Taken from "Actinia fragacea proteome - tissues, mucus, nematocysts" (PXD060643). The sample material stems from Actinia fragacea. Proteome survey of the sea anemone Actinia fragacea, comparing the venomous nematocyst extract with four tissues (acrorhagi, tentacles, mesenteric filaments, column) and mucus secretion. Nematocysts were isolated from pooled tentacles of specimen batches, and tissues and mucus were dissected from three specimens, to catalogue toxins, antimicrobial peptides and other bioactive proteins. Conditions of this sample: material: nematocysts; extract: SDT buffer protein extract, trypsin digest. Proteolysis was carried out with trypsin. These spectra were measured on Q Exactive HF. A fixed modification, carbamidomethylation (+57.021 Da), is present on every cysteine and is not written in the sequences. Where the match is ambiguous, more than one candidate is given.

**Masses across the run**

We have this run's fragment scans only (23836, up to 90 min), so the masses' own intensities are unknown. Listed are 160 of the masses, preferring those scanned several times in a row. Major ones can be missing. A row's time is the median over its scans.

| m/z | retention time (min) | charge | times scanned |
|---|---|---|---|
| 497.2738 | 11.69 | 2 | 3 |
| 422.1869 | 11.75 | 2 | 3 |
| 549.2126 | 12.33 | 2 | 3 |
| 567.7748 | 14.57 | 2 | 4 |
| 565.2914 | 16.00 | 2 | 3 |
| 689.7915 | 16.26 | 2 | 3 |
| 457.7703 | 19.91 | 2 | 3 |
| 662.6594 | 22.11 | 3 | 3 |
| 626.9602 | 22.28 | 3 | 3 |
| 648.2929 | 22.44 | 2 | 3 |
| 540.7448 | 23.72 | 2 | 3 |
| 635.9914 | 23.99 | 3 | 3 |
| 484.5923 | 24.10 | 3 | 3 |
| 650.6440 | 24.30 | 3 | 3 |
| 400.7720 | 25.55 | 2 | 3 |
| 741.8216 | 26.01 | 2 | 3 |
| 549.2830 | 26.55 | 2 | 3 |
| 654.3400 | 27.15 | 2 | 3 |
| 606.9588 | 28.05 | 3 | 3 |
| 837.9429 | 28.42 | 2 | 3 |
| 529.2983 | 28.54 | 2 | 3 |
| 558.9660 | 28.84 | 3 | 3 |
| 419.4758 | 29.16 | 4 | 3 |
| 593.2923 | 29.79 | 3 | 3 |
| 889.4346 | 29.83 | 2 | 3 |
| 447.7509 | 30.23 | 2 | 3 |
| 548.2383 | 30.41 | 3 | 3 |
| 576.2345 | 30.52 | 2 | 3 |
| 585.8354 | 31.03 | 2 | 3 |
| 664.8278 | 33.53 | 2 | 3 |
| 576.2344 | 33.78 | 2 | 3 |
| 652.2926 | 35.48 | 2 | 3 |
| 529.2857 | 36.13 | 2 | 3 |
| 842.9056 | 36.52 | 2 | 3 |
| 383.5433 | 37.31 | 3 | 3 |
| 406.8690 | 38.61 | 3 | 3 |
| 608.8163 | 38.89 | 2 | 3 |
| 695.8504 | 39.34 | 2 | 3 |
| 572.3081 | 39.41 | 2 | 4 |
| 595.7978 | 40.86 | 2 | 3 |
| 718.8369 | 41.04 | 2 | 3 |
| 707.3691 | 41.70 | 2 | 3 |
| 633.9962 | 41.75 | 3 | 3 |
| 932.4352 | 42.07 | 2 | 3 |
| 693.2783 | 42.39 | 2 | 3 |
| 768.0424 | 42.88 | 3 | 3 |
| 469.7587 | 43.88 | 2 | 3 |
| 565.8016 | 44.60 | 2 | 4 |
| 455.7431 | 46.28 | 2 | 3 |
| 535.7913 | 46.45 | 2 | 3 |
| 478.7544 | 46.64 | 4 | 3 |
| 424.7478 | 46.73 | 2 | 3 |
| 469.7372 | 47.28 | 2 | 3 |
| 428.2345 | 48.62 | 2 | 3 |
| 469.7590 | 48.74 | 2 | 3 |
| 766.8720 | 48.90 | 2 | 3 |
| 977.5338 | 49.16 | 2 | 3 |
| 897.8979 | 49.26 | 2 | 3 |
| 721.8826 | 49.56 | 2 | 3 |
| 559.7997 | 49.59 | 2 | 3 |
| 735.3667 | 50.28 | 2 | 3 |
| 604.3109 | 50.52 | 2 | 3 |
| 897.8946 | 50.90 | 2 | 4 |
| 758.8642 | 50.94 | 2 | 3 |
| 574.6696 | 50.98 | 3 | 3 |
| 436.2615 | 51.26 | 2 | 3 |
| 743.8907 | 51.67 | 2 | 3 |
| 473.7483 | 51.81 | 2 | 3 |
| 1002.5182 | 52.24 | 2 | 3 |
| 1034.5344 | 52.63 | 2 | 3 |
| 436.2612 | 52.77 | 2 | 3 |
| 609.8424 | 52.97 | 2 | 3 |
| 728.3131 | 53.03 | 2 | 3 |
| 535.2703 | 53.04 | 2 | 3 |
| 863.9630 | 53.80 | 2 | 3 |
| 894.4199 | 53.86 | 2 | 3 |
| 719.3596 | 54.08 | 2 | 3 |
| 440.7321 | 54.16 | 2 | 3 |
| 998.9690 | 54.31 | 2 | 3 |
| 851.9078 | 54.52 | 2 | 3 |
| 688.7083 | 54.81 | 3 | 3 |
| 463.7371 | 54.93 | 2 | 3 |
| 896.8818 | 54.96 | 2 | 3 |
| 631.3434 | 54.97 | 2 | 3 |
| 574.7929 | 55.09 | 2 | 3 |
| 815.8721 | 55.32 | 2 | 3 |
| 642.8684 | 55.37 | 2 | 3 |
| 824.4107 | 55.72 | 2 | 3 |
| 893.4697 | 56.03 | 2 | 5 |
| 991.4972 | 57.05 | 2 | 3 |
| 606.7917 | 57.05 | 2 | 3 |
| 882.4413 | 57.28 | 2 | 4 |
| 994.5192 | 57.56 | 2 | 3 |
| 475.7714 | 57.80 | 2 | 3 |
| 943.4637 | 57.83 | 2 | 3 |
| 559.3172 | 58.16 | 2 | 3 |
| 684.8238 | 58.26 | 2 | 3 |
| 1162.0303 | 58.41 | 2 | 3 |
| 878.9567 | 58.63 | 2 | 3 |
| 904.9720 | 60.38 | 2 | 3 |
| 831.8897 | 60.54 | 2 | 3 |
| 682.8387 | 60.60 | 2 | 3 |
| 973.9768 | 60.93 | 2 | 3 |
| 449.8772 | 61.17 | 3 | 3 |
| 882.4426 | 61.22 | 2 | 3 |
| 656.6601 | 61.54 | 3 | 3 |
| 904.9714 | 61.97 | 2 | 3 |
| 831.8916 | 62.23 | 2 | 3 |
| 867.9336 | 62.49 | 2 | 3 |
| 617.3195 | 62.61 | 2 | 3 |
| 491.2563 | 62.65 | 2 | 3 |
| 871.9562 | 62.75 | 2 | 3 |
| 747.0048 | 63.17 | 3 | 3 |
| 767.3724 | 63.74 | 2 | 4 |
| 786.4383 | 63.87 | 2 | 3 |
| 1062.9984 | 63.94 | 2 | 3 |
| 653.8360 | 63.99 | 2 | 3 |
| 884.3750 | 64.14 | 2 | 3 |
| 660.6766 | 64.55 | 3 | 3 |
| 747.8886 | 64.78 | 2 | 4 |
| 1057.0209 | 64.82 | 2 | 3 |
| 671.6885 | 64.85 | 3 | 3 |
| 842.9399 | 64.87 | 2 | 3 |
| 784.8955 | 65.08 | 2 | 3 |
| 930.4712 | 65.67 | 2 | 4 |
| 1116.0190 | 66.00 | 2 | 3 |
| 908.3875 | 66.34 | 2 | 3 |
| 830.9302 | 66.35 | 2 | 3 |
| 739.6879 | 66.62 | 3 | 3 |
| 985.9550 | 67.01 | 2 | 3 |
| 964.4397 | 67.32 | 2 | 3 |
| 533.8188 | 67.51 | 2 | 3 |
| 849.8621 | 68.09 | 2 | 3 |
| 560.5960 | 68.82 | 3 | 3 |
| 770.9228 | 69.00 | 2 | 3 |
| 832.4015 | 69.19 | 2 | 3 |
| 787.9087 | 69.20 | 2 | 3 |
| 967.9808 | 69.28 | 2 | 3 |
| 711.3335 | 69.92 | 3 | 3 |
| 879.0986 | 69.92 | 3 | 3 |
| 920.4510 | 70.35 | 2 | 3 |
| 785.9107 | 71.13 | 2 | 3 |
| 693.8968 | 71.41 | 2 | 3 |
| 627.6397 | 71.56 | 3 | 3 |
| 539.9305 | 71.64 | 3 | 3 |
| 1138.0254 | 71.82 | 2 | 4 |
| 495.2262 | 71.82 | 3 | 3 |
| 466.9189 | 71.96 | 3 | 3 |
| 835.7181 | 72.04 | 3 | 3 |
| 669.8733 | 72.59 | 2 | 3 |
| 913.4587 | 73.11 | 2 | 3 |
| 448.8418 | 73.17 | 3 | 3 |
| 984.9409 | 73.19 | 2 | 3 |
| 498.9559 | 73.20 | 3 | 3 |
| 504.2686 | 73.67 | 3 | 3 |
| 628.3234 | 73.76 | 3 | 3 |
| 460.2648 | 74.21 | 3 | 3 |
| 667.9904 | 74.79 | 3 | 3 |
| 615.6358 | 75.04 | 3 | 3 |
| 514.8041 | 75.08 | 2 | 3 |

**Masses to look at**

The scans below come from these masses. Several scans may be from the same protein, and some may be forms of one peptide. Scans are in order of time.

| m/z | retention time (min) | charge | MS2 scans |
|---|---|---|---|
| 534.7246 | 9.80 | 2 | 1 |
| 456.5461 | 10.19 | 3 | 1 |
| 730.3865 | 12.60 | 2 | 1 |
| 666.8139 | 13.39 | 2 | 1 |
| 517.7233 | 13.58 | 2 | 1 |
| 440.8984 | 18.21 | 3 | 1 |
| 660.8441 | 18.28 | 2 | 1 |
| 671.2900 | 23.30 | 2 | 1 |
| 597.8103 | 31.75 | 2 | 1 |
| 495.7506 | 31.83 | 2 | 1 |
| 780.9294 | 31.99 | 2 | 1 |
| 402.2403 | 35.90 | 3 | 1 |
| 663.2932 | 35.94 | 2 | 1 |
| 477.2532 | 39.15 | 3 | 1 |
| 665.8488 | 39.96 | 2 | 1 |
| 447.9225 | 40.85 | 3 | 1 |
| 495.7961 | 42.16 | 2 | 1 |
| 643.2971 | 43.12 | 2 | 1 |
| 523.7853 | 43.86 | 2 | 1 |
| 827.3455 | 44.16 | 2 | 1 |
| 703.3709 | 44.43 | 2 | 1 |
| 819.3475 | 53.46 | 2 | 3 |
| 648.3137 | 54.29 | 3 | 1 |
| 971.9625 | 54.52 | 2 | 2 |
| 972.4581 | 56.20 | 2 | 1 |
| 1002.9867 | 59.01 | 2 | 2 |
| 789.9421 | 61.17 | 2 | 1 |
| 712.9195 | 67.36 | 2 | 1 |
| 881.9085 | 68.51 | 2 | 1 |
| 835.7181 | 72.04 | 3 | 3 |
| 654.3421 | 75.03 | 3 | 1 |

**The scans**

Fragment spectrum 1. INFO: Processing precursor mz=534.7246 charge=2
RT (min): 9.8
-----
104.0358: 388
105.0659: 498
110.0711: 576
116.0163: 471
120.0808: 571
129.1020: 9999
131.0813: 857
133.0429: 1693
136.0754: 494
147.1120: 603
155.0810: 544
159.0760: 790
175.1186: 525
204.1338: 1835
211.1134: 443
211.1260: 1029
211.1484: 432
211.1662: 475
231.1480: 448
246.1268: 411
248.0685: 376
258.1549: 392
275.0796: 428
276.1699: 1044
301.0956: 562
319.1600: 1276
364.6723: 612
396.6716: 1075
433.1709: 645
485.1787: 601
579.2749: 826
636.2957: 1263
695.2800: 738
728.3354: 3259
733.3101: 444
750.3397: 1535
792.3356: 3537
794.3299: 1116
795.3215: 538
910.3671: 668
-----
Interpretation: ASCNGPYDGK
Confidence in the match: 99%
Not ruled out: n/a
Labelled peaks: 129.10: y1-H2O+ | 131.08: a2+ | 133.04: immonium C(cam) | 136.08: immonium Y | 147.11: y1+ | 159.08: b2+ | 204.13: y2+ | 301.10: b3-H2O+ | 319.16: y3+ | 433.17: GPYD internal | 579.27: y5+ | 636.30: y6+ | 733.31: y7-NH3+ | 750.34: y7+ | 910.37: y8+

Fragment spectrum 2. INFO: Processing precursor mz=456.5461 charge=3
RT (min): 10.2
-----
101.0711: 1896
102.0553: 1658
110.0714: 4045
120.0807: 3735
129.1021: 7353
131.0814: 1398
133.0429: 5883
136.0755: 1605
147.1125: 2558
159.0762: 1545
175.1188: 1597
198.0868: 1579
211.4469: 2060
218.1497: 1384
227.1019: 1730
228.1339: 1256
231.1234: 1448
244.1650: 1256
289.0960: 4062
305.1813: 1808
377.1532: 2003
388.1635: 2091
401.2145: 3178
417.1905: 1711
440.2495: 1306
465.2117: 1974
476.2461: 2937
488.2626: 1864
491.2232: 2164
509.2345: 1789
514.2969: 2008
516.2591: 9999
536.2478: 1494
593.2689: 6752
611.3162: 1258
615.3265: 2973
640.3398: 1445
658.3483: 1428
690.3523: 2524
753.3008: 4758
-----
Interpretation: KCGAVVCGACSAK
Confidence in the match: 99%
Not ruled out: n/a
Labelled peaks: 129.10: y1-H2O+ | 133.04: immonium C(cam) | 147.11: y1+ | 218.15: y2+ | 228.13: GAV internal | 289.10: CGA internal | 305.18: y3+ | 377.15: y7++ | 388.16: CGAV internal | 417.19: b4+ | 465.21: y4+ | 488.26: a5+ | 516.26: b5+ | 536.25: y5+ | 593.27: y6+ | 615.33: b6+ | 753.30: y7+

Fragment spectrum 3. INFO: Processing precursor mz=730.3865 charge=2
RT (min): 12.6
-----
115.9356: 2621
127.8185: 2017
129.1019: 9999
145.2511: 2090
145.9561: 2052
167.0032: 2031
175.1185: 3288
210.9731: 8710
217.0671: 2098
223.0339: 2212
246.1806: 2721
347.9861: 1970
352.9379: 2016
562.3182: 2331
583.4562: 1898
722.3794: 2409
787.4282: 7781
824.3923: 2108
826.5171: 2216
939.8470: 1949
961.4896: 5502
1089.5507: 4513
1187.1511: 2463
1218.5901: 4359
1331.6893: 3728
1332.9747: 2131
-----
Interpretation: KLEQSSPQSTGAVK
Confidence in the match: 90%
Not ruled out: n/a
Labelled peaks: 129.10: y1-H2O+ | 246.18: y2+ | 562.32: y6+ | 787.43: y8+ | 961.49: y10+ | 1089.55: y11+ | 1218.59: y12+

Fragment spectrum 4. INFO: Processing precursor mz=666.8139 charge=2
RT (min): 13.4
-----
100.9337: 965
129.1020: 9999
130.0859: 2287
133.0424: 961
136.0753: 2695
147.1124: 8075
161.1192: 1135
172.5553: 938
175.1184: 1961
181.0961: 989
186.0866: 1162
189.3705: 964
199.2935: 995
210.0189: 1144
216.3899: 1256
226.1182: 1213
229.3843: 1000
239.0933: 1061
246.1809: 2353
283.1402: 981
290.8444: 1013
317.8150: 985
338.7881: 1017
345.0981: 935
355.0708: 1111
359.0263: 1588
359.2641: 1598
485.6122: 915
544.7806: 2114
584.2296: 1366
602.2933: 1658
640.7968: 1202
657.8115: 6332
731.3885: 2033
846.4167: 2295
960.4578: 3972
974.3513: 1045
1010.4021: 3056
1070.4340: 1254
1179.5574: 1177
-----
Interpretation: EDKNDNEELVK
Confidence in the match: 90%
Not ruled out: n/a
Labelled peaks: 129.10: y1-H2O+ | 130.09: y1-NH3+ | 147.11: y1+ | 246.18: y2+ | 359.26: y3+ | 544.78: y9++ | 584.23: b5-H2O+ | 602.29: y10++ | 657.81: parent-H2O++ | 731.39: y6+ | 846.42: y7+ | 960.46: y8+

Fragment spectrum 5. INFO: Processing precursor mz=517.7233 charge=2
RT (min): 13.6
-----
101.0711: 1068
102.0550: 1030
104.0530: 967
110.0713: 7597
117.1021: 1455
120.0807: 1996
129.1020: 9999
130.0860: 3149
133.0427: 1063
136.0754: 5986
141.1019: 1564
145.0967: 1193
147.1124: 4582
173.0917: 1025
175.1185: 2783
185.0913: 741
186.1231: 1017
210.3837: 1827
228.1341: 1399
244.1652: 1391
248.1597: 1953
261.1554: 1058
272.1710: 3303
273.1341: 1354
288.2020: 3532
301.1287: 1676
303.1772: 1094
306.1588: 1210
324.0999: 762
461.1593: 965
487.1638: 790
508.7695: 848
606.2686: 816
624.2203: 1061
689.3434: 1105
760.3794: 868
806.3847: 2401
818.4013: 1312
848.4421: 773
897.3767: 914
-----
Interpretation: HYCYYTK
Confidence in the match: 99%
Not ruled out: n/a
Labelled peaks: 110.07: immonium H | 129.10: y1-H2O+ | 130.09: y1-NH3+ | 133.04: immonium C(cam) | 136.08: immonium Y | 147.11: y1+ | 248.16: y2+ | 273.13: a2+ | 301.13: b2+ | 461.16: b3+ | 487.16: YCY internal | 624.22: b4+ | 897.38: y6+

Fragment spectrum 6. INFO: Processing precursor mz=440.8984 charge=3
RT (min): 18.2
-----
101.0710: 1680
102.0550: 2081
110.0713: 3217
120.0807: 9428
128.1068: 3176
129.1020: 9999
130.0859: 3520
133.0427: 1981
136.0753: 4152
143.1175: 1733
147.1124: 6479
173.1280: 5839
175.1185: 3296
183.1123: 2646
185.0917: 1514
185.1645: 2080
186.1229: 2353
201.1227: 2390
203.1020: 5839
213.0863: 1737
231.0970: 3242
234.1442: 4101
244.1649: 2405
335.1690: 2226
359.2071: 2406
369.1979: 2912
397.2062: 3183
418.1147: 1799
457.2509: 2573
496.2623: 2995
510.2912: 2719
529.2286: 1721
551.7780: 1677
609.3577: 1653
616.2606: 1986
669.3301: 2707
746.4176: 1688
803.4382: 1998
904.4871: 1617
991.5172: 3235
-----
Interpretation: VTESTGHVLYSK
Confidence in the match: 99%
Not ruled out: n/a
Labelled peaks: 102.06: immonium E | 110.07: immonium H | 129.10: y1-H2O+ | 130.09: y1-NH3+ | 136.08: immonium Y | 147.11: y1+ | 173.13: a2+ | 183.11: b2-H2O+ | 201.12: b2+ | 203.10: TE-CO internal | 213.09: TE-H2O internal | 231.10: TE internal | 234.14: y2+ | 397.21: y3+ | 496.26: y9++ | 510.29: y4+ | 551.78: y10-H2O++ | 609.36: y5+ | 746.42: y6+ | 803.44: y7+ | 904.49: y8+ | 991.52: y9+

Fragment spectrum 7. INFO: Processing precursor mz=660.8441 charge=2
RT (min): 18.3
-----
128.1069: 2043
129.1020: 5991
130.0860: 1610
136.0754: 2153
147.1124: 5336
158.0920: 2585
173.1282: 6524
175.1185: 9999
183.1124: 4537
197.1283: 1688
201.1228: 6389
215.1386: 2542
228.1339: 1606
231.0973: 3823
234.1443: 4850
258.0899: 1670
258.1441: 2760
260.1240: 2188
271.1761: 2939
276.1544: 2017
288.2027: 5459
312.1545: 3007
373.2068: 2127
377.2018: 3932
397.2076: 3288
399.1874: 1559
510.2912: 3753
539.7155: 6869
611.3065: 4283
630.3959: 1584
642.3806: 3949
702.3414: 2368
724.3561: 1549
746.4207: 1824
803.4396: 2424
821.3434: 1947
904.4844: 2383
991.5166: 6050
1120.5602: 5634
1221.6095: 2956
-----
Same neutral mass as scan 6, at another charge and at about the same time. Recurring here: scan 6's y1+, y2+, y3+, y4+, y6+, y7+, y8+ and y9+.
Interpretation: VTESTGHVLYSK
Confidence in the match: 99%
Not ruled out: n/a
Labelled peaks: 129.10: y1-H2O+ | 130.09: y1-NH3+ | 136.08: immonium Y | 147.11: y1+ | 173.13: a2+ | 183.11: b2-H2O+ | 201.12: b2+ | 231.10: TE internal | 234.14: y2+ | 312.15: b3-H2O+ | 397.21: y3+ | 399.19: b4-H2O+ | 510.29: y4+ | 611.31: y11++ | 746.42: y6+ | 803.44: y7+ | 904.48: y8+ | 991.52: y9+ | 1120.56: y10+ | 1221.61: y11+

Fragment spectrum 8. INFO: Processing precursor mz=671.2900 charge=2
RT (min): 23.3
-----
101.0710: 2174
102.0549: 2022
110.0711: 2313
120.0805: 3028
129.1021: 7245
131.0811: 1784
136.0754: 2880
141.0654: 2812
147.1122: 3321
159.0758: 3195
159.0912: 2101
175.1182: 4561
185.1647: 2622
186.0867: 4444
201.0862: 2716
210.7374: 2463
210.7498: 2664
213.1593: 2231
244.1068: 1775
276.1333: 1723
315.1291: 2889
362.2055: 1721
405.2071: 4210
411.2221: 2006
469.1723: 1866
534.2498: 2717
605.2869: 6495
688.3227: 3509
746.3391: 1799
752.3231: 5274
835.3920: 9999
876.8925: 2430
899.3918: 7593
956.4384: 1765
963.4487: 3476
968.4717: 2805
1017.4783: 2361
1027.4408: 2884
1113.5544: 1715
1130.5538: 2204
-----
Interpretation: GGAEQFM[Oxidation]AETER
Confidence in the match: 99%
Not ruled out: n/a
Labelled peaks: 101.07: immonium Q | 102.05: immonium E | 120.08: immonium F | 175.12: y1+ | 186.09: b3+ | 315.13: b4+ | 405.21: y3+ | 534.25: y4+ | 605.29: y5+ | 688.32: y6-CH4SO+ | 752.32: y6+ | 835.39: y7-CH4SO+ | 899.39: y7+ | 963.45: y8-CH4SO+ | 1027.44: y8+

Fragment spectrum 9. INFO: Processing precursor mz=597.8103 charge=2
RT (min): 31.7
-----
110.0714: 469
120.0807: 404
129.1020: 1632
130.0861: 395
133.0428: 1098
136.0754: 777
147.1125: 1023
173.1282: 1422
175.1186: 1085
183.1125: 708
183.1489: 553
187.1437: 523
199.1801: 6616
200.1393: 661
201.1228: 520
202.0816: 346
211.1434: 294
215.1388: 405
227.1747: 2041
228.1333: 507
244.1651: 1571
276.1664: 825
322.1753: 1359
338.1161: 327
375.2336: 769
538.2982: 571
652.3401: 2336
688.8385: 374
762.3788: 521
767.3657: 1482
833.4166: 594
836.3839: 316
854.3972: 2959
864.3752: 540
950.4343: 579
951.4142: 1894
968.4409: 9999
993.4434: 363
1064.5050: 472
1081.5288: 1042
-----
Interpretation: LLNSDNYVTR
Confidence in the match: 99%
Not ruled out: n/a
Labelled peaks: 136.08: immonium Y | 173.13: VT-CO internal | 175.12: y1+ | 183.11: VT-H2O internal | 199.18: a2+ | 200.14: LN-CO internal | 201.12: VT internal | 202.08: NS internal | 227.17: b2+ | 228.13: LN internal | 276.17: y2+ | 375.23: y3+ | 538.30: y4+ | 652.34: y5+ | 767.37: y6+ | 836.38: y7-H2O+ | 854.40: y7+ | 950.43: y8-H2O+ | 951.41: y8-NH3+ | 968.44: y8+ | 1064.51: y9-NH3+ | 1081.53: y9+

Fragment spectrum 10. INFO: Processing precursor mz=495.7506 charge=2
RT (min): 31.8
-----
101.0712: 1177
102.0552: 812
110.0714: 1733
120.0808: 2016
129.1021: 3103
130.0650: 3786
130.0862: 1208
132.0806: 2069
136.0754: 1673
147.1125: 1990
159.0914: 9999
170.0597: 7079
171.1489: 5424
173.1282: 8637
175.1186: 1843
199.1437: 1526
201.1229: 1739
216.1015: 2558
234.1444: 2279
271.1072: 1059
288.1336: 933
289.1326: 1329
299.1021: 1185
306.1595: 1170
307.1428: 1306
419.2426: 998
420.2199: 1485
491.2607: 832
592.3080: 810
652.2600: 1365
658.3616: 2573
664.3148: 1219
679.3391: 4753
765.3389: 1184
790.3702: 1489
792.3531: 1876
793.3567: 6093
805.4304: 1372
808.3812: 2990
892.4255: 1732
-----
Interpretation: VVEEDLMR
Confidence in the match: 90%
Not ruled out: n/a
Labelled peaks: 102.06: immonium E | 171.15: a2+ | 175.12: y1+ | 199.14: b2+ | 289.13: y2-NH3+ | 306.16: y2+ | 419.24: y3+ | 792.35: y6+

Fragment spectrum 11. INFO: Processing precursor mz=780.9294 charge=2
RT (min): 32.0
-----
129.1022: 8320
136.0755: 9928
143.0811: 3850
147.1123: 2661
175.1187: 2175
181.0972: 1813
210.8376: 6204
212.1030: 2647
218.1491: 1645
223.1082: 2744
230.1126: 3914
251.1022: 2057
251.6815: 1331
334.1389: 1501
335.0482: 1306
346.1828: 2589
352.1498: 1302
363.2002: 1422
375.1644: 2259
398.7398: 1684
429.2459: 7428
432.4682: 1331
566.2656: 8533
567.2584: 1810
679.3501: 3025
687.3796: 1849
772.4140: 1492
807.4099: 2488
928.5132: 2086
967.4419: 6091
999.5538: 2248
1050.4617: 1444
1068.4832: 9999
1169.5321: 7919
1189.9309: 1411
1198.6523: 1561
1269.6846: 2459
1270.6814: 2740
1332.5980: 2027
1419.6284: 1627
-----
Interpretation: KYAAQALQAAQQAAK
Confidence in the match: 99%
Not ruled out: n/a
Labelled peaks: 129.10: y1-H2O+ | 136.08: immonium Y | 147.11: y1+ | 218.15: y2+ | 363.20: b3+ | 687.38: y7+ | 772.41: parent-NH3++ | 928.51: y9+ | 999.55: y10+ | 1198.65: y12+ | 1269.68: y13+ | 1270.68: y13+ iso1

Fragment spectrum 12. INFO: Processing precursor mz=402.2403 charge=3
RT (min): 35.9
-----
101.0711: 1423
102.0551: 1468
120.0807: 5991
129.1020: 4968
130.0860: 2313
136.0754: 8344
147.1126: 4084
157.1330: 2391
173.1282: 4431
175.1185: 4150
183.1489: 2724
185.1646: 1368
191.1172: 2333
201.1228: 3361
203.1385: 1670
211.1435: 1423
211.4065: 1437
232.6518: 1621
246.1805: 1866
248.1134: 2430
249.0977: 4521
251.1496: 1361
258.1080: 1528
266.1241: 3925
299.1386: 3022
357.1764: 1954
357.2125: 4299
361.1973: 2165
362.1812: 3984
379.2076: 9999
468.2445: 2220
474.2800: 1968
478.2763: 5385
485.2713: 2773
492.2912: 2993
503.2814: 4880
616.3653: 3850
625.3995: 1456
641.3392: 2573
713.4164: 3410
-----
Interpretation: QHLIPLEQVK
Confidence in the match: 99%
Not ruled out: n/a
Labelled peaks: 101.07: a1+ | 102.06: immonium E | 129.10: y1-H2O+ | 130.09: y1-NH3+ | 147.11: y1+ | 183.15: IP-CO internal | 211.14: IP internal | 246.18: y2+ | 248.11: b2-H2O+ | 249.10: b2-NH3+ | 251.15: HL internal | 258.11: EQ internal | 266.12: b2+ | 357.18: EQV internal | 357.21: y6++ | 361.20: b3-H2O+ | 362.18: b3-NH3+ | 379.21: b3+ | 468.24: PLEQ internal | 474.28: b4-H2O+ | 485.27: y4-H2O+ | 492.29: b4+ | 503.28: y4+ | 616.37: y5+ | 713.42: y6+

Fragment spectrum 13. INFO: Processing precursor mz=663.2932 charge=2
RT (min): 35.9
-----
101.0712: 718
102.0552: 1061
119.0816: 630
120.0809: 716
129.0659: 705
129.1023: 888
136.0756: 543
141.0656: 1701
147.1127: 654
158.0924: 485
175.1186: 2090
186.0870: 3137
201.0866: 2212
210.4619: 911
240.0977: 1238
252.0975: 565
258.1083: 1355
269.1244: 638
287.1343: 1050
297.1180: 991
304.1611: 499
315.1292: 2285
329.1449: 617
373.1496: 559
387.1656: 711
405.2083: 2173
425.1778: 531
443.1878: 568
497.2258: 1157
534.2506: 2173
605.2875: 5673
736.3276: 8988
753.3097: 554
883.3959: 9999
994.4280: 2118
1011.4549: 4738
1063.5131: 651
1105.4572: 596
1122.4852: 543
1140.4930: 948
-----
Against scan 8, the neutral mass is about 15.99 Da lighter. Shared peaks include that scan's b3+, b4+, y1+, y3+, y4+ and y5+. Shifted by that mass: that scan's y6+ to 736.33, y7+ to 883.40, y8+ to 1011.45.
Interpretation: GGAEQFMAETER
Confidence in the match: 99%
Not ruled out: n/a
Labelled peaks: 101.07: immonium Q | 102.06: immonium E | 120.08: immonium F | 129.07: GA internal | 158.09: a3+ | 175.12: y1+ | 186.09: b3+ | 201.09: AE internal | 240.10: EQ-H2O internal | 258.11: EQ internal | 287.13: y2-NH3+ | 297.12: b4-H2O+ | 304.16: y2+ | 315.13: b4+ | 329.14: AEQ internal | 405.21: y3+ | 425.18: b5-H2O+ | 443.19: b5+ | 497.23: y8-H2O++ | 534.25: y4+ | 605.29: y5+ | 736.33: y6+ | 883.40: y7+ | 994.43: y8-NH3+ | 1011.45: y8+ | 1122.49: y9-H2O+ | 1140.49: y9+

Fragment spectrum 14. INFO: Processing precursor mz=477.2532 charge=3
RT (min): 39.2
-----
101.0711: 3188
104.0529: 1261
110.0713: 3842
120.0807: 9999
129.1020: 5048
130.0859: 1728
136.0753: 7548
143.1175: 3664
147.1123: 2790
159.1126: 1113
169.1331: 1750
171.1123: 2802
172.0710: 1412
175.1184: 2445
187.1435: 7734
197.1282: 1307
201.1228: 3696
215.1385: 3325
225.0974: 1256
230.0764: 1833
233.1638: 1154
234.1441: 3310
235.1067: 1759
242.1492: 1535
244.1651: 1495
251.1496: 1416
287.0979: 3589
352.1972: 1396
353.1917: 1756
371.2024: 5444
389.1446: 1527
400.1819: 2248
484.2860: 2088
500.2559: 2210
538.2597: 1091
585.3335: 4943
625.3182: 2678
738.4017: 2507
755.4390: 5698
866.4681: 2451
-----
Interpretation: LGNDFQGLTIHSK
Confidence in the match: 99%
Not ruled out: n/a
Labelled peaks: 101.07: immonium Q | 110.07: immonium H | 120.08: immonium F | 129.10: y1-H2O+ | 130.09: y1-NH3+ | 143.12: a2+ | 147.11: y1+ | 171.11: b2+ | 172.07: GN internal | 187.14: LT-CO internal | 197.13: LT-H2O internal | 215.14: LT internal | 225.10: HS internal | 230.08: ND internal | 234.14: y2+ | 251.15: IH internal | 287.10: GND internal | 352.20: TIH internal | 353.19: y3-H2O+ | 371.20: y3+ | 400.18: b4+ | 484.29: y4+ | 585.33: y5+ | 755.44: y7+ | 866.47: y8-NH3+

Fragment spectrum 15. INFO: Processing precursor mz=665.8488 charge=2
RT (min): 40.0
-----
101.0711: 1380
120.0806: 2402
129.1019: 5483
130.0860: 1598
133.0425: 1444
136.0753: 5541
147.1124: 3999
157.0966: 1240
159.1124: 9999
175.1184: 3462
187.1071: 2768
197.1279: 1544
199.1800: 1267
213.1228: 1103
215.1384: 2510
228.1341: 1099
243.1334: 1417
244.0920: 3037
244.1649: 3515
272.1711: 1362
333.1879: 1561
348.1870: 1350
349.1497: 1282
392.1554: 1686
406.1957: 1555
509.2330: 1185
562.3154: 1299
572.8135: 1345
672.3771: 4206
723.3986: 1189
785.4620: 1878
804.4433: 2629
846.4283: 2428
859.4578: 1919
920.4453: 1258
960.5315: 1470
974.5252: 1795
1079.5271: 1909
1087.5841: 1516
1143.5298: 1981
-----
Interpretation: EGPSGVEITLSNK
Confidence in the match: 99%
Not ruled out: n/a
Labelled peaks: 129.10: y1-H2O+ | 130.09: y1-NH3+ | 147.11: y1+ | 348.19: y3+ | 509.23: b6-H2O+ | 562.32: y5+ | 572.81: y11++ | 804.44: y7+ | 960.53: y9+

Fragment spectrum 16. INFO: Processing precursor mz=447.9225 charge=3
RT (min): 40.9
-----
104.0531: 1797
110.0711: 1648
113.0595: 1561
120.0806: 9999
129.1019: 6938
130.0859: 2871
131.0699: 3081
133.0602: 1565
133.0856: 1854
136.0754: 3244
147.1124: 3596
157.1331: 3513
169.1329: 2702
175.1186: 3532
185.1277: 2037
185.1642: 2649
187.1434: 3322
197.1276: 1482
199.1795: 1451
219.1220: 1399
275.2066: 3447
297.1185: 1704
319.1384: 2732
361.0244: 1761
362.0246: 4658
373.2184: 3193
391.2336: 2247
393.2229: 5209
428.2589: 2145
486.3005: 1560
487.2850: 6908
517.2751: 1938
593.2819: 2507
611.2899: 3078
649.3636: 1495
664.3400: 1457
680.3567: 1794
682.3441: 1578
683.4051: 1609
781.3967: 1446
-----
Interpretation: NGFIINPVPDKK
Confidence in the match: 90%
Not ruled out: n/a
Labelled peaks: 120.08: immonium F | 129.10: y1-H2O+ | 130.09: y1-NH3+ | 147.11: y1+ | 275.21: y2+ | 319.14: b3+ | 487.29: y4+ | 683.41: y6+

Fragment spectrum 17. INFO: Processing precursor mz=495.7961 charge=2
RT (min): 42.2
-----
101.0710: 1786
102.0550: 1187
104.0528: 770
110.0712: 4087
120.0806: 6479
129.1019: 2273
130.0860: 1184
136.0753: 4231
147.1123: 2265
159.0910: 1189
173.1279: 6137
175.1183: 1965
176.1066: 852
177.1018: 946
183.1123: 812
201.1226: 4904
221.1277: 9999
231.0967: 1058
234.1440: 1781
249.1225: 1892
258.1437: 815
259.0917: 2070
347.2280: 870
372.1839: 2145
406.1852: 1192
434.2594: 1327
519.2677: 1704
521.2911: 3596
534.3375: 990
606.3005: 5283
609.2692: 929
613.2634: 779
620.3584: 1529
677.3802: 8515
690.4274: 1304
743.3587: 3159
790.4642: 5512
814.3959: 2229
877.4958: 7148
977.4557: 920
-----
Interpretation: ISLGVSSLSK
Confidence in the match: 99%
Not ruled out: n/a
Labelled peaks: 129.10: y1-H2O+ | 130.09: y1-NH3+ | 147.11: y1+ | 173.13: a2+ | 183.11: b2-H2O+ | 201.12: b2+ | 234.14: y2+ | 258.14: SLG internal | 347.23: y3+ | 434.26: y4+ | 521.29: y5+ | 620.36: y6+ | 677.38: y7+ | 790.46: y8+ | 877.50: y9+

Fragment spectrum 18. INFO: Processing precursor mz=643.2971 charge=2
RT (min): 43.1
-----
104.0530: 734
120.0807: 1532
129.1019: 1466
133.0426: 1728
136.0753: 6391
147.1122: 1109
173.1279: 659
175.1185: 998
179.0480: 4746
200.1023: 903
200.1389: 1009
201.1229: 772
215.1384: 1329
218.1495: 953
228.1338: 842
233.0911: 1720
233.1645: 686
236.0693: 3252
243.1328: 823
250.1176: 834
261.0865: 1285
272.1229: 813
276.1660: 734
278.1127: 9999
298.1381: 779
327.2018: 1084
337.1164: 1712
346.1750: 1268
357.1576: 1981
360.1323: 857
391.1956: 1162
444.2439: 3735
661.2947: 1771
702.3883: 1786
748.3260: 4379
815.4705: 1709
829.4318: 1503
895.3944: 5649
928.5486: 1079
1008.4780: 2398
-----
Interpretation: YNIFSGCPEAK
Confidence in the match: 99%
Not ruled out: n/a
Labelled peaks: 120.08: immonium F | 129.10: y1-H2O+ | 133.04: immonium C(cam) | 136.08: immonium Y | 147.11: y1+ | 200.14: y2-H2O+ | 201.12: y2-NH3+ | 218.15: y2+ | 228.13: NI internal | 250.12: a2+ | 261.09: b2-NH3+ | 278.11: b2+ | 298.14: PEA internal | 391.20: b3+ | 444.24: y4+ | 661.29: y6+ | 748.33: y7+ | 895.39: y8+ | 1008.48: y9+

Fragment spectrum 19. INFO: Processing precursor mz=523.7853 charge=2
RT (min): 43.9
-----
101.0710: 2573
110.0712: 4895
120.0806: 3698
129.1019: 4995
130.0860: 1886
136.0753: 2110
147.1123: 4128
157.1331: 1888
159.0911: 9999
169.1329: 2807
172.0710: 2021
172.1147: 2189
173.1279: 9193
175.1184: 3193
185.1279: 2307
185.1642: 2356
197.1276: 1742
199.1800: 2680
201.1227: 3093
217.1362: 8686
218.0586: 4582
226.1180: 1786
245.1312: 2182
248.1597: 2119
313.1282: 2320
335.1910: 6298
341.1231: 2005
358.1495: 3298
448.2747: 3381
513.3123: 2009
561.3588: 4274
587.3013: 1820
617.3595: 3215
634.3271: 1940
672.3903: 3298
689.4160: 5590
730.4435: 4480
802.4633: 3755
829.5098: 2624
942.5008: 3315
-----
Interpretation: NGWQIISTK
Confidence in the match: 99%
Not ruled out: n/a
Labelled peaks: 101.07: immonium Q | 129.10: y1-H2O+ | 130.09: y1-NH3+ | 147.11: y1+ | 159.09: immonium W | 172.07: b2+ | 248.16: y2+ | 335.19: y3+ | 341.12: b3-NH3+ | 358.15: b3+ | 448.27: y4+ | 561.36: y5+ | 672.39: y6-NH3+ | 689.42: y6+

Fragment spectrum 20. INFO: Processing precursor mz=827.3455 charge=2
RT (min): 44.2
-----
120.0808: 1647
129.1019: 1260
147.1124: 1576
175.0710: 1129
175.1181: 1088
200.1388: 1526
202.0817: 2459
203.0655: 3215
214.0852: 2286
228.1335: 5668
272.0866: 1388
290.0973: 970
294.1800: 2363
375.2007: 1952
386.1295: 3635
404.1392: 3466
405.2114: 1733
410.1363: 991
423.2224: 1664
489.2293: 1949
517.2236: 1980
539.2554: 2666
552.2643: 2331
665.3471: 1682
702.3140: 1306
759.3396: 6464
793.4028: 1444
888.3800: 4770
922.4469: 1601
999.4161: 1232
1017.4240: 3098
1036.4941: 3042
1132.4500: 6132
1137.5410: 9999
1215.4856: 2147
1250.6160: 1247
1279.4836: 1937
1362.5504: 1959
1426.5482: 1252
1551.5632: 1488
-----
Interpretation: INFM[Oxidation]DEEGYSNYR
Confidence in the match: 99%
Not ruled out: n/a
Labelled peaks: 120.08: immonium F | 175.12: y1+ | 200.14: a2+ | 202.08: SN internal | 228.13: b2+ | 375.20: b3+ | 410.14: FM[Oxidation]D internal | 539.26: y4+ | 702.31: y5+ | 759.34: y6+ | 888.38: y7+ | 999.42: y8-H2O+ | 1017.42: y8+ | 1132.45: y9+ | 1215.49: y10-CH4SO+ | 1279.48: y10+ | 1362.55: y11-CH4SO+ | 1426.55: y11+

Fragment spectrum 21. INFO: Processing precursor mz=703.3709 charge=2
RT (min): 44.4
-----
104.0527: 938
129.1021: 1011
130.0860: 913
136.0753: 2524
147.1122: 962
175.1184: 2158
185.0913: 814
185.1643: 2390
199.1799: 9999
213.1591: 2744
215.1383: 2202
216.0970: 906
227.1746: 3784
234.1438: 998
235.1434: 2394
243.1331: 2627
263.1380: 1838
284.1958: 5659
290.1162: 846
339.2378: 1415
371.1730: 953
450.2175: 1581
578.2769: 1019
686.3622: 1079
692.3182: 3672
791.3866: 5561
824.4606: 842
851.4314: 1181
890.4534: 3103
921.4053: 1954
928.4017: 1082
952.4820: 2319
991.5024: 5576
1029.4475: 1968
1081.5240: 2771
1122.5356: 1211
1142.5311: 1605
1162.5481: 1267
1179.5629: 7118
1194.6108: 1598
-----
Interpretation: not identified

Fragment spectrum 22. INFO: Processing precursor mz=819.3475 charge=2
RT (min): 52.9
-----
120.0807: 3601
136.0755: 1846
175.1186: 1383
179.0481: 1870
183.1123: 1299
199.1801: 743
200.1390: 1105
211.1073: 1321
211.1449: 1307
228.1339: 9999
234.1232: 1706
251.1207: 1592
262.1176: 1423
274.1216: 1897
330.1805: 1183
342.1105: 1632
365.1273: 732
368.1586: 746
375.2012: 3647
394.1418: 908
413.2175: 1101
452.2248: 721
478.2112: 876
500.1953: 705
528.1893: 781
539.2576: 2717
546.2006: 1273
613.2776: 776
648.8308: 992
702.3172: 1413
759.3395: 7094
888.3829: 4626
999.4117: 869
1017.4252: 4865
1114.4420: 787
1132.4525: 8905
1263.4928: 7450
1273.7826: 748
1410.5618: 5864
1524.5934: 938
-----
Against scan 20, the neutral mass is about 16.00 Da lighter. Shared peaks include scan 20's b3+, y1+, y4+, y5+, y6+, y7+, y8+ and y9+. Shifted by that mass: that scan's y10+ to 1263.49, y11+ to 1410.56.
Interpretation: INFMDEEGYSNYR
Confidence in the match: 99%
Not ruled out: n/a
Labelled peaks: 120.08: immonium F | 136.08: immonium Y | 175.12: y1+ | 200.14: a2+ | 211.11: b2-NH3+ | 228.13: b2+ | 234.12: NF-CO internal | 262.12: NF internal | 375.20: b3+ | 394.14: FMD internal | 452.22: y3+ | 539.26: y4+ | 702.32: y5+ | 759.34: y6+ | 888.38: y7+ | 999.41: y8-H2O+ | 1017.43: y8+ | 1114.44: y9-H2O+ | 1132.45: y9+ | 1263.49: y10+ | 1410.56: y11+ | 1524.59: y12+

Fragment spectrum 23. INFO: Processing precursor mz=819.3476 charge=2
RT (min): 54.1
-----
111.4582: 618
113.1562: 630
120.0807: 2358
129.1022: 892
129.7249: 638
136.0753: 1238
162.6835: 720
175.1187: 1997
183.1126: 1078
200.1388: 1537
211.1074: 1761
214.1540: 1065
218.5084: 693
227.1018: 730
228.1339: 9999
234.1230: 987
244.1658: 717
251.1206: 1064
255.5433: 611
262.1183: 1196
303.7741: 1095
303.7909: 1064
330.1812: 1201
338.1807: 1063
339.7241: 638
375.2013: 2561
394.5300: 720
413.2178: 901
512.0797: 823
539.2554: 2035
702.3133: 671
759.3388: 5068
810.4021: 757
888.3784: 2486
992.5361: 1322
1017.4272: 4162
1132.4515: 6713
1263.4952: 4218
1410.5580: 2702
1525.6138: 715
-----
The same precursor as scan 22. The peaks in common include that scan's y4+, y5+, y6+, y7+, y8+, y9+, y10+ and y11+.
Interpretation: INFMDEEGYSNYR
Confidence in the match: 99%
Not ruled out: n/a
Labelled peaks: 120.08: immonium F | 136.08: immonium Y | 175.12: y1+ | 200.14: a2+ | 211.11: b2-NH3+ | 228.13: b2+ | 234.12: NF-CO internal | 262.12: NF internal | 338.18: y2+ | 375.20: b3+ | 539.26: y4+ | 702.31: y5+ | 759.34: y6+ | 888.38: y7+ | 1017.43: y8+ | 1132.45: y9+ | 1263.50: y10+ | 1410.56: y11+

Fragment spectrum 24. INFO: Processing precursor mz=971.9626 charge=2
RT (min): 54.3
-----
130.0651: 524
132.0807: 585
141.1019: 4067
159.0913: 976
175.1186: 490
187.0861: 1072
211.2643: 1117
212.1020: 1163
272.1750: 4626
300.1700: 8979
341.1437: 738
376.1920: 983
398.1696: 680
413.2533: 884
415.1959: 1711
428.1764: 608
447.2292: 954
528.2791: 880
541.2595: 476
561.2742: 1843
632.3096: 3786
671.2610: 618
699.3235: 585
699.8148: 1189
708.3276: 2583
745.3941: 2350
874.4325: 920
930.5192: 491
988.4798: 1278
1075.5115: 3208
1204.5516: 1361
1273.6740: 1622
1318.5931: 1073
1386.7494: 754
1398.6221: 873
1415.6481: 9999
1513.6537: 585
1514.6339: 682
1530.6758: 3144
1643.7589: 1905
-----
Interpretation: IWLDPNESNEIANANSR
Confidence in the match: 99%
Not ruled out: n/a
Labelled peaks: 159.09: immonium W | 175.12: y1+ | 212.10: PN internal | 272.18: a2+ | 300.17: b2+ | 341.14: PNE internal | 376.19: y3+ | 413.25: b3+ | 415.20: WLD internal | 428.18: PNES internal | 447.23: y4+ | 528.28: b4+ | 561.27: y5+ | 632.31: y6+ | 671.26: PNESNE internal | 699.32: y13-H2O++ | 699.81: y13-NH3++ | 708.33: y13++ | 745.39: y7+ | 874.43: y8+ | 988.48: y9+ | 1075.51: y10+ | 1204.55: y11+ | 1318.59: y12+ | 1398.62: y13-NH3+ | 1415.65: y13+ | 1513.65: y14-NH3+ | 1530.68: y14+ | 1643.76: y15+

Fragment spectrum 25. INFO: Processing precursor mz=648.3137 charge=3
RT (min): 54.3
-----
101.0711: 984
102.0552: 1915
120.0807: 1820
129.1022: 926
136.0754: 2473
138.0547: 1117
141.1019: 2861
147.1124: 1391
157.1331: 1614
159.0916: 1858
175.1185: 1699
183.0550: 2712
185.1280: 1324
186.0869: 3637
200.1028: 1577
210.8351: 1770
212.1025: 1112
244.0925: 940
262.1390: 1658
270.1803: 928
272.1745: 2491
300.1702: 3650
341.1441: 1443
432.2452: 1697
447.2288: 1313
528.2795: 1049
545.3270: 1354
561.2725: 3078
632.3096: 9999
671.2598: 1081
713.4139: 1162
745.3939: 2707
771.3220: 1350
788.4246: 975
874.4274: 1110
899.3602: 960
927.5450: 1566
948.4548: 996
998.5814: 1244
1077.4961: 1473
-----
Same neutral mass as scan 24, at another charge and at about the same time. Shared peaks include scan 24's b2+, b4+, y1+, y4+, y5+, y6+, y7+ and y8+.
Interpretation: IWLDPNESNEIANANSR
Confidence in the match: 99%
Not ruled out: n/a
Labelled peaks: 102.06: immonium E | 159.09: immonium W | 175.12: y1+ | 272.17: a2+ | 300.17: b2+ | 341.14: PNE internal | 447.23: y4+ | 528.28: b4+ | 561.27: y5+ | 632.31: y6+ | 671.26: PNESNE internal | 745.39: y7+ | 874.43: y8+

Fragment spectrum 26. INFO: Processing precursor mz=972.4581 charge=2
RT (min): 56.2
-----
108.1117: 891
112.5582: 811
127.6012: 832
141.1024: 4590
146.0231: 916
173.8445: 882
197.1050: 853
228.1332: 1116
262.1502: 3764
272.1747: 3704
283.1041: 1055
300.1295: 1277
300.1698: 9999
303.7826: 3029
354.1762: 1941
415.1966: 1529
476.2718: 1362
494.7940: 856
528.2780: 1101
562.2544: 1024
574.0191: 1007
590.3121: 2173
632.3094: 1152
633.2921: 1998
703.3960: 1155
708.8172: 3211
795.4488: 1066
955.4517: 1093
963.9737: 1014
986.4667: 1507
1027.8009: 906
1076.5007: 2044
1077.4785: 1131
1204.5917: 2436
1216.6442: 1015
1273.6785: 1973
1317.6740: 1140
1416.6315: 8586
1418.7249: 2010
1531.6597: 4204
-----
Compared with scan 25, this peptide measures about 0.98 Da heavier. Recurring here: scan 25's b2+ and b4+. Shifted by that mass: that scan's y5+ to 562.25, y6+ to 633.29.
Interpretation: IWLDPNESNEIANAN[Deamidated]SR
Confidence in the match: 95%
Not ruled out: IWLDPNESNEIAN[Deamidated]ANSR [5%]
The peaks do not settle the modification site.
Labelled peaks for the first candidate: 262.15: y2+ | 272.17: a2+ | 300.17: b2+ | 415.20: WLD internal | 528.28: b4+ | 562.25: y5+ | 633.29: y6+ | 708.82: y13++ | 955.45: b8+ | 1076.50: y10+ | 1416.63: y13+ | 1531.66: y14+

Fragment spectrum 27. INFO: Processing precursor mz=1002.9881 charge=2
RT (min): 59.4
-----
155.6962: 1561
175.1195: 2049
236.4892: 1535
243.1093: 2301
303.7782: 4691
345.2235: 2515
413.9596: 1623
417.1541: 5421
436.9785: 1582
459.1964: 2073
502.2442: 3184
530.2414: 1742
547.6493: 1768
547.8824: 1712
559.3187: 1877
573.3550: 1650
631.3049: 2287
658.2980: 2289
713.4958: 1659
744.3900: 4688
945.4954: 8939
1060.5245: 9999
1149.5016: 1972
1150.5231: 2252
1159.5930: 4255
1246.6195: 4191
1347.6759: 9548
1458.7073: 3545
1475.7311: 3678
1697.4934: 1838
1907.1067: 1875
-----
Interpretation: ACGGAIQTSVN[Deamidated]GLTDDVLGR
Confidence in the match: 99%
Not ruled out: n/a
Labelled peaks: 175.12: y1+ | 345.22: y3+ | 417.15: b5+ | 502.24: a6+ | 530.24: b6+ | 559.32: y5+ | 658.30: b7+ | 945.50: y9+ | 1060.52: y10+ | 1159.59: y11+ | 1246.62: y12+ | 1347.68: y13+ | 1458.71: y14-NH3+ | 1475.73: y14+

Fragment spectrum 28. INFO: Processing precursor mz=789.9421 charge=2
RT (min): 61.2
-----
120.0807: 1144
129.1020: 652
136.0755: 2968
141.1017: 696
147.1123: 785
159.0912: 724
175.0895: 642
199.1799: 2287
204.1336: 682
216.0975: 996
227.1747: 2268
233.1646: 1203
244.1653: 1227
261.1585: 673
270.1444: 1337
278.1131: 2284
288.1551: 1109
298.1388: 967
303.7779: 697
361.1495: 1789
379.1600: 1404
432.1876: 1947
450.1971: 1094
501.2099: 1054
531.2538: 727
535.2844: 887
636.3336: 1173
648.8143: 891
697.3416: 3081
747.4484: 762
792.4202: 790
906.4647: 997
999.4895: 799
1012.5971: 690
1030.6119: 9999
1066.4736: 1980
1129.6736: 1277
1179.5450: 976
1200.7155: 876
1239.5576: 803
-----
Interpretation: YNTAVPSVLTLTATK
Confidence in the match: 90%
Not ruled out: n/a
Labelled peaks: 129.10: y1-H2O+ | 136.08: immonium Y | 147.11: y1+ | 216.10: NT internal | 278.11: b2+ | 361.15: b3-H2O+ | 379.16: b3+ | 432.19: b4-H2O+ | 450.20: b4+ | 531.25: b5-H2O+ | 1012.60: y10-H2O+ | 1030.61: y10+ | 1129.67: y11+ | 1200.72: y12+

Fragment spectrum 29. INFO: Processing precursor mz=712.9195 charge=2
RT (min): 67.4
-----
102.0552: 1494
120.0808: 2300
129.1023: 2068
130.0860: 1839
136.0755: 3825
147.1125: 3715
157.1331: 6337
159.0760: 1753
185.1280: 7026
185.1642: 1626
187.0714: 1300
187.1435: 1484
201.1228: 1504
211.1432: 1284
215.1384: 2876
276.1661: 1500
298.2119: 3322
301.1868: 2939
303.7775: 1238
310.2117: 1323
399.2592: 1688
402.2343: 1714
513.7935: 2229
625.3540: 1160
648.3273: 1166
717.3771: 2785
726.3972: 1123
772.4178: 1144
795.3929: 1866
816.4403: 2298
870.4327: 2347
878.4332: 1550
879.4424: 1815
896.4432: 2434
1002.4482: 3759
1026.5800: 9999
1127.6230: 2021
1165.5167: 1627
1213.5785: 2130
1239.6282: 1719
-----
Interpretation: AILTPLVSLDTPGK
Confidence in the match: 99%
Not ruled out: n/a
Labelled peaks: 129.10: y1-H2O+ | 130.09: y1-NH3+ | 147.11: y1+ | 157.13: a2+ | 185.13: b2+ | 187.14: LT-CO internal | 201.12: SL internal | 211.14: PL internal | 215.14: LT internal | 298.21: b3+ | 301.19: y3+ | 310.21: PLV internal | 399.26: b4+ | 402.23: y4+ | 513.79: y10++ | 625.35: PLVSLD internal | 717.38: y7+ | 816.44: y8+ | 1026.58: y10+ | 1127.62: y11+

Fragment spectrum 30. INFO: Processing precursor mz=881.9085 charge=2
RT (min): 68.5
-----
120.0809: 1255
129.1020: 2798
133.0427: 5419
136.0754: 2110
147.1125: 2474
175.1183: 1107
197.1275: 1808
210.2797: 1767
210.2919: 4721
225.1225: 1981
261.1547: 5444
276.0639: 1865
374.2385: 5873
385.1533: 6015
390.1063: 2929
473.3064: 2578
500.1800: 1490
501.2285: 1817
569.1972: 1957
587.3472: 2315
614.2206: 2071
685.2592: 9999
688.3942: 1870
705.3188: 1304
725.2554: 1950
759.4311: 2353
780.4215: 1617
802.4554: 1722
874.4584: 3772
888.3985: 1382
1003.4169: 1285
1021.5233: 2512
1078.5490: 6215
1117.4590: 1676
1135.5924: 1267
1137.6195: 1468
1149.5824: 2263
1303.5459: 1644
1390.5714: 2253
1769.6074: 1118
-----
Interpretation: [Gln->pyro-Glu]-QLCDNAGFDATNVLNK
Confidence in the match: 99%
Not ruled out: n/a
Labelled peaks: 120.08: immonium F | 129.10: y1-H2O+ | 133.04: immonium C(cam) | 147.11: y1+ | 197.13: a2+ | 225.12: b2+ | 261.15: y2+ | 276.06: CD internal | 374.24: y3+ | 385.15: b3+ | 390.11: CDN internal | 473.31: y4+ | 500.18: b4+ | 587.35: y5+ | 614.22: b5+ | 685.26: b6+ | 688.39: y6+ | 725.26: b7-NH3+ | 759.43: y7+ | 874.46: y8+ | 1021.52: y9+ | 1078.55: y10+ | 1149.58: y11+

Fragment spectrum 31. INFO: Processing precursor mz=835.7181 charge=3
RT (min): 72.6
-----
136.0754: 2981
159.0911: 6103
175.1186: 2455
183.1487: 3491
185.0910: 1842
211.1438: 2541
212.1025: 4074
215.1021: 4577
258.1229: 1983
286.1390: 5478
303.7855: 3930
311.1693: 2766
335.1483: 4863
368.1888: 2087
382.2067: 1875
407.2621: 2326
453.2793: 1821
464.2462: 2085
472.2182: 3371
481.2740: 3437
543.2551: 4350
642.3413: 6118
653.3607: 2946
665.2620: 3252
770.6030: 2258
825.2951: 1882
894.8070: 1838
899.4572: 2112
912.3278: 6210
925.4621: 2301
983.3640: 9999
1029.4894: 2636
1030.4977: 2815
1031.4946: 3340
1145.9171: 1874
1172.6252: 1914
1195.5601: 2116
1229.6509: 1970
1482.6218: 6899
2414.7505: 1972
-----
Interpretation: DVAWAPNVGLPTSTIASCSQDCR
Confidence in the match: 99%
Not ruled out: n/a
Labelled peaks: 159.09: immonium W | 175.12: y1+ | 183.15: LP-CO internal | 211.14: LP internal | 212.10: PN internal | 215.10: b2+ | 258.12: AW internal | 286.14: b3+ | 311.17: PNV internal | 335.15: y2+ | 368.19: PNVG internal | 382.21: APNV internal | 472.22: b4+ | 481.27: PNVGL internal | 543.26: b5+ | 665.26: y5+ | 825.30: y6+ | 912.33: y7+ | 983.36: y8+ | 1195.56: y22++ | 1482.62: y13+

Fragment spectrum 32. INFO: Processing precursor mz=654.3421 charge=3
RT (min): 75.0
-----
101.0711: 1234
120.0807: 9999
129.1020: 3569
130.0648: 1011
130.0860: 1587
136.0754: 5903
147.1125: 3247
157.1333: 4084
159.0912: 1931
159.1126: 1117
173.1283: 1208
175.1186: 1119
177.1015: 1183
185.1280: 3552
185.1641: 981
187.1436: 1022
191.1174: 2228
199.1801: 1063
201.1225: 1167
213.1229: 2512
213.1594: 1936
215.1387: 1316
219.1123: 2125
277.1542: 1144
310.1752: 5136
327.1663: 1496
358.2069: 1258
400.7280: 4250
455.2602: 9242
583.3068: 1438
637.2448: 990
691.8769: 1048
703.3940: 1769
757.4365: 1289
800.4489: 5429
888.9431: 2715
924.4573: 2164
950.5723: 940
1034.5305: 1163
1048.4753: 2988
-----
Interpretation: IAFSCPKN[Deamidated]ELPGIESAVK
Confidence in the match: 85%
Not ruled out: n/a
Labelled peaks: 120.08: immonium F | 129.10: y1-H2O+ | 130.09: y1-NH3+ | 147.11: y1+ | 157.13: a2+ | 159.11: y3++ | 185.13: b2+ | 191.12: AF-CO internal | 219.11: AF internal | 400.73: y8++ | 583.31: PKN[Deamidated]EL internal | 691.88: y13++ | 703.39: y7+ | 800.45: y8+ | 888.94: y16++ | 924.46: y17++ | 1048.48: b9+

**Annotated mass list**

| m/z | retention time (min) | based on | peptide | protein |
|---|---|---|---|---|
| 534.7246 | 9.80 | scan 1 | ASCNGPYDGK | Glyoxalase domain-containing protein 4-like (A0A6P8HPE6) |
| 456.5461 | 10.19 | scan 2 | KCGAVVCGACSAK | Pleckstrin homology domain-containing family F member 2-like (A0A6P8ISZ8) |
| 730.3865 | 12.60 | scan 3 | KLEQSSPQSTGAVK | Ras-related protein Rab-8A-like (A0A6P8IGA4) |
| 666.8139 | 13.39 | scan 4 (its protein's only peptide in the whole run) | EDKNDNEELVK | Vesicle-associated membrane protein-associated protein B-like (A0A6P8HL52) (rests on one peptide) |
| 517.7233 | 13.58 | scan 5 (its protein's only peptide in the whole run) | HYCYYTK | Rho GTPase-activating protein 26-like (A0A6P8HXH7) (rests on one peptide) |
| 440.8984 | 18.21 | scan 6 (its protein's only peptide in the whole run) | VTESTGHVLYSK | Transmembrane emp24 domain-containing protein 10-like (A0A6P8HEC6) (rests on one peptide) |
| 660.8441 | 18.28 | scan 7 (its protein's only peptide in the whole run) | VTESTGHVLYSK | Transmembrane emp24 domain-containing protein 10-like (A0A6P8HEC6) (rests on one peptide) |
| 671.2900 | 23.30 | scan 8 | GGAEQFM[Oxidation]AETER | T-complex protein 1 subunit eta (A0A6P8IK41) |
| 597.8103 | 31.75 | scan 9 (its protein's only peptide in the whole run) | LLNSDNYVTR | Calcium-binding protein 39-like (A0A6P8HMB5) (rests on one peptide) |
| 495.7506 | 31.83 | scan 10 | VVEEDLMR | T-complex protein 1 subunit eta (A0A6P8IK41) |
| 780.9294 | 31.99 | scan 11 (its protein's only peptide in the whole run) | KYAAQALQAAQQAAK | Uncharacterized protein LOC116289387 isoform X1 (A0A6P8H6X5) (rests on one peptide) |
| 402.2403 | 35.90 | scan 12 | QHLIPLEQVK | Pleckstrin homology domain-containing family F member 2-like (A0A6P8ISZ8) |
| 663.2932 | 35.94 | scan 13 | GGAEQFMAETER | T-complex protein 1 subunit eta (A0A6P8IK41) |
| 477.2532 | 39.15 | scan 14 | LGNDFQGLTIHSK | Glyoxalase domain-containing protein 4-like (A0A6P8HPE6) |
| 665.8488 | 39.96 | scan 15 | EGPSGVEITLSNK | Nodal modulator 3-like (A0A6P8INP4) |
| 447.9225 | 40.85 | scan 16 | NGFIINPVPDKK | Nodal modulator 3-like (A0A6P8INP4) |
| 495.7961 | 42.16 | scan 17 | ISLGVSSLSK | Glyoxalase domain-containing protein 4-like (A0A6P8HPE6) |
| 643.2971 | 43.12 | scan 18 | YNIFSGCPEAK | T-complex protein 1 subunit eta (A0A6P8IK41) |
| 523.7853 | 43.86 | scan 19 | NGWQIISTK | Pleckstrin homology domain-containing family F member 2-like (A0A6P8ISZ8) |
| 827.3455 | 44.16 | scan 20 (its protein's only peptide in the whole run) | INFM[Oxidation]DEEGYSNYR | Translocon-associated protein subunit delta (A0A6P8II29) (rests on one peptide) |
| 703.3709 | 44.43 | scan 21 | unassigned | - |
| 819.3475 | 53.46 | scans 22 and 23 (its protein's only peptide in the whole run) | INFMDEEGYSNYR | Translocon-associated protein subunit delta (A0A6P8II29) (rests on one peptide) |
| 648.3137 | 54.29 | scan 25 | IWLDPNESNEIANANSR | Ribosomal protein L19 (A0A6P8HJW1) |
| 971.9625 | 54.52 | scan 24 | IWLDPNESNEIANANSR | Ribosomal protein L19 (A0A6P8HJW1) |
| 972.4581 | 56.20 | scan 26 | IWLDPNESNEIANAN[Deamidated]SR (site uncertain) | Ribosomal protein L19 (A0A6P8HJW1) |
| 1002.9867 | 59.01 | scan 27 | ACGGAIQTSVN[Deamidated]GLTDDVLGR | T-complex protein 1 subunit eta (A0A6P8IK41) |
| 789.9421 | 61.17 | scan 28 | YNTAVPSVLTLTATK | Nodal modulator 3-like (A0A6P8INP4) |
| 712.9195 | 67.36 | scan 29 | AILTPLVSLDTPGK | Glyoxalase domain-containing protein 4-like (A0A6P8HPE6) |
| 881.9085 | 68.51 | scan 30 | [Gln->pyro-Glu]-QLCDNAGFDATNVLNK | T-complex protein 1 subunit eta (A0A6P8IK41) |
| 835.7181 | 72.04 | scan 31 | DVAWAPNVGLPTSTIASCSQDCR | Protein SEC13 homolog (A0A6P8IX73) |
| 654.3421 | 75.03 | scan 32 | IAFSCPKN[Deamidated]ELPGIESAVK | Glyoxalase domain-containing protein 4-like (A0A6P8HPE6) |

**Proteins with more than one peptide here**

- Scans 1, 14, 17, 29 and 32: 5 peptides of Glyoxalase domain-containing protein 4-like (LOC116293620, A0A6P8HPE6, Actinia tenebrosa). These scans cover residues 43-52, 82-94, 140-149, 199-216 and 221-234 of its 293 residues.
- Scans 2, 12 and 19: 3 peptides of Pleckstrin homology domain-containing family F member 2-like (LOC116304452, A0A6P8ISZ8, Actinia tenebrosa). These scans cover residues 77-86, 98-106 and 177-189 of its 281 residues.
- Scans 8, 10, 13, 18, 27 and 30: 5 peptides of T-complex protein 1 subunit eta (LOC116302200, A0A6P8IK41, Actinia tenebrosa). These scans cover residues 313-320, 324-343, 357-367, 375-386 and 447-462 of its 546 residues.
- Scans 15, 16 and 28: 3 peptides of Nodal modulator 3-like (LOC116303117, A0A6P8INP4, Actinia tenebrosa). These scans cover residues 134-146, 651-665 and 839-850 of its 1207 residues.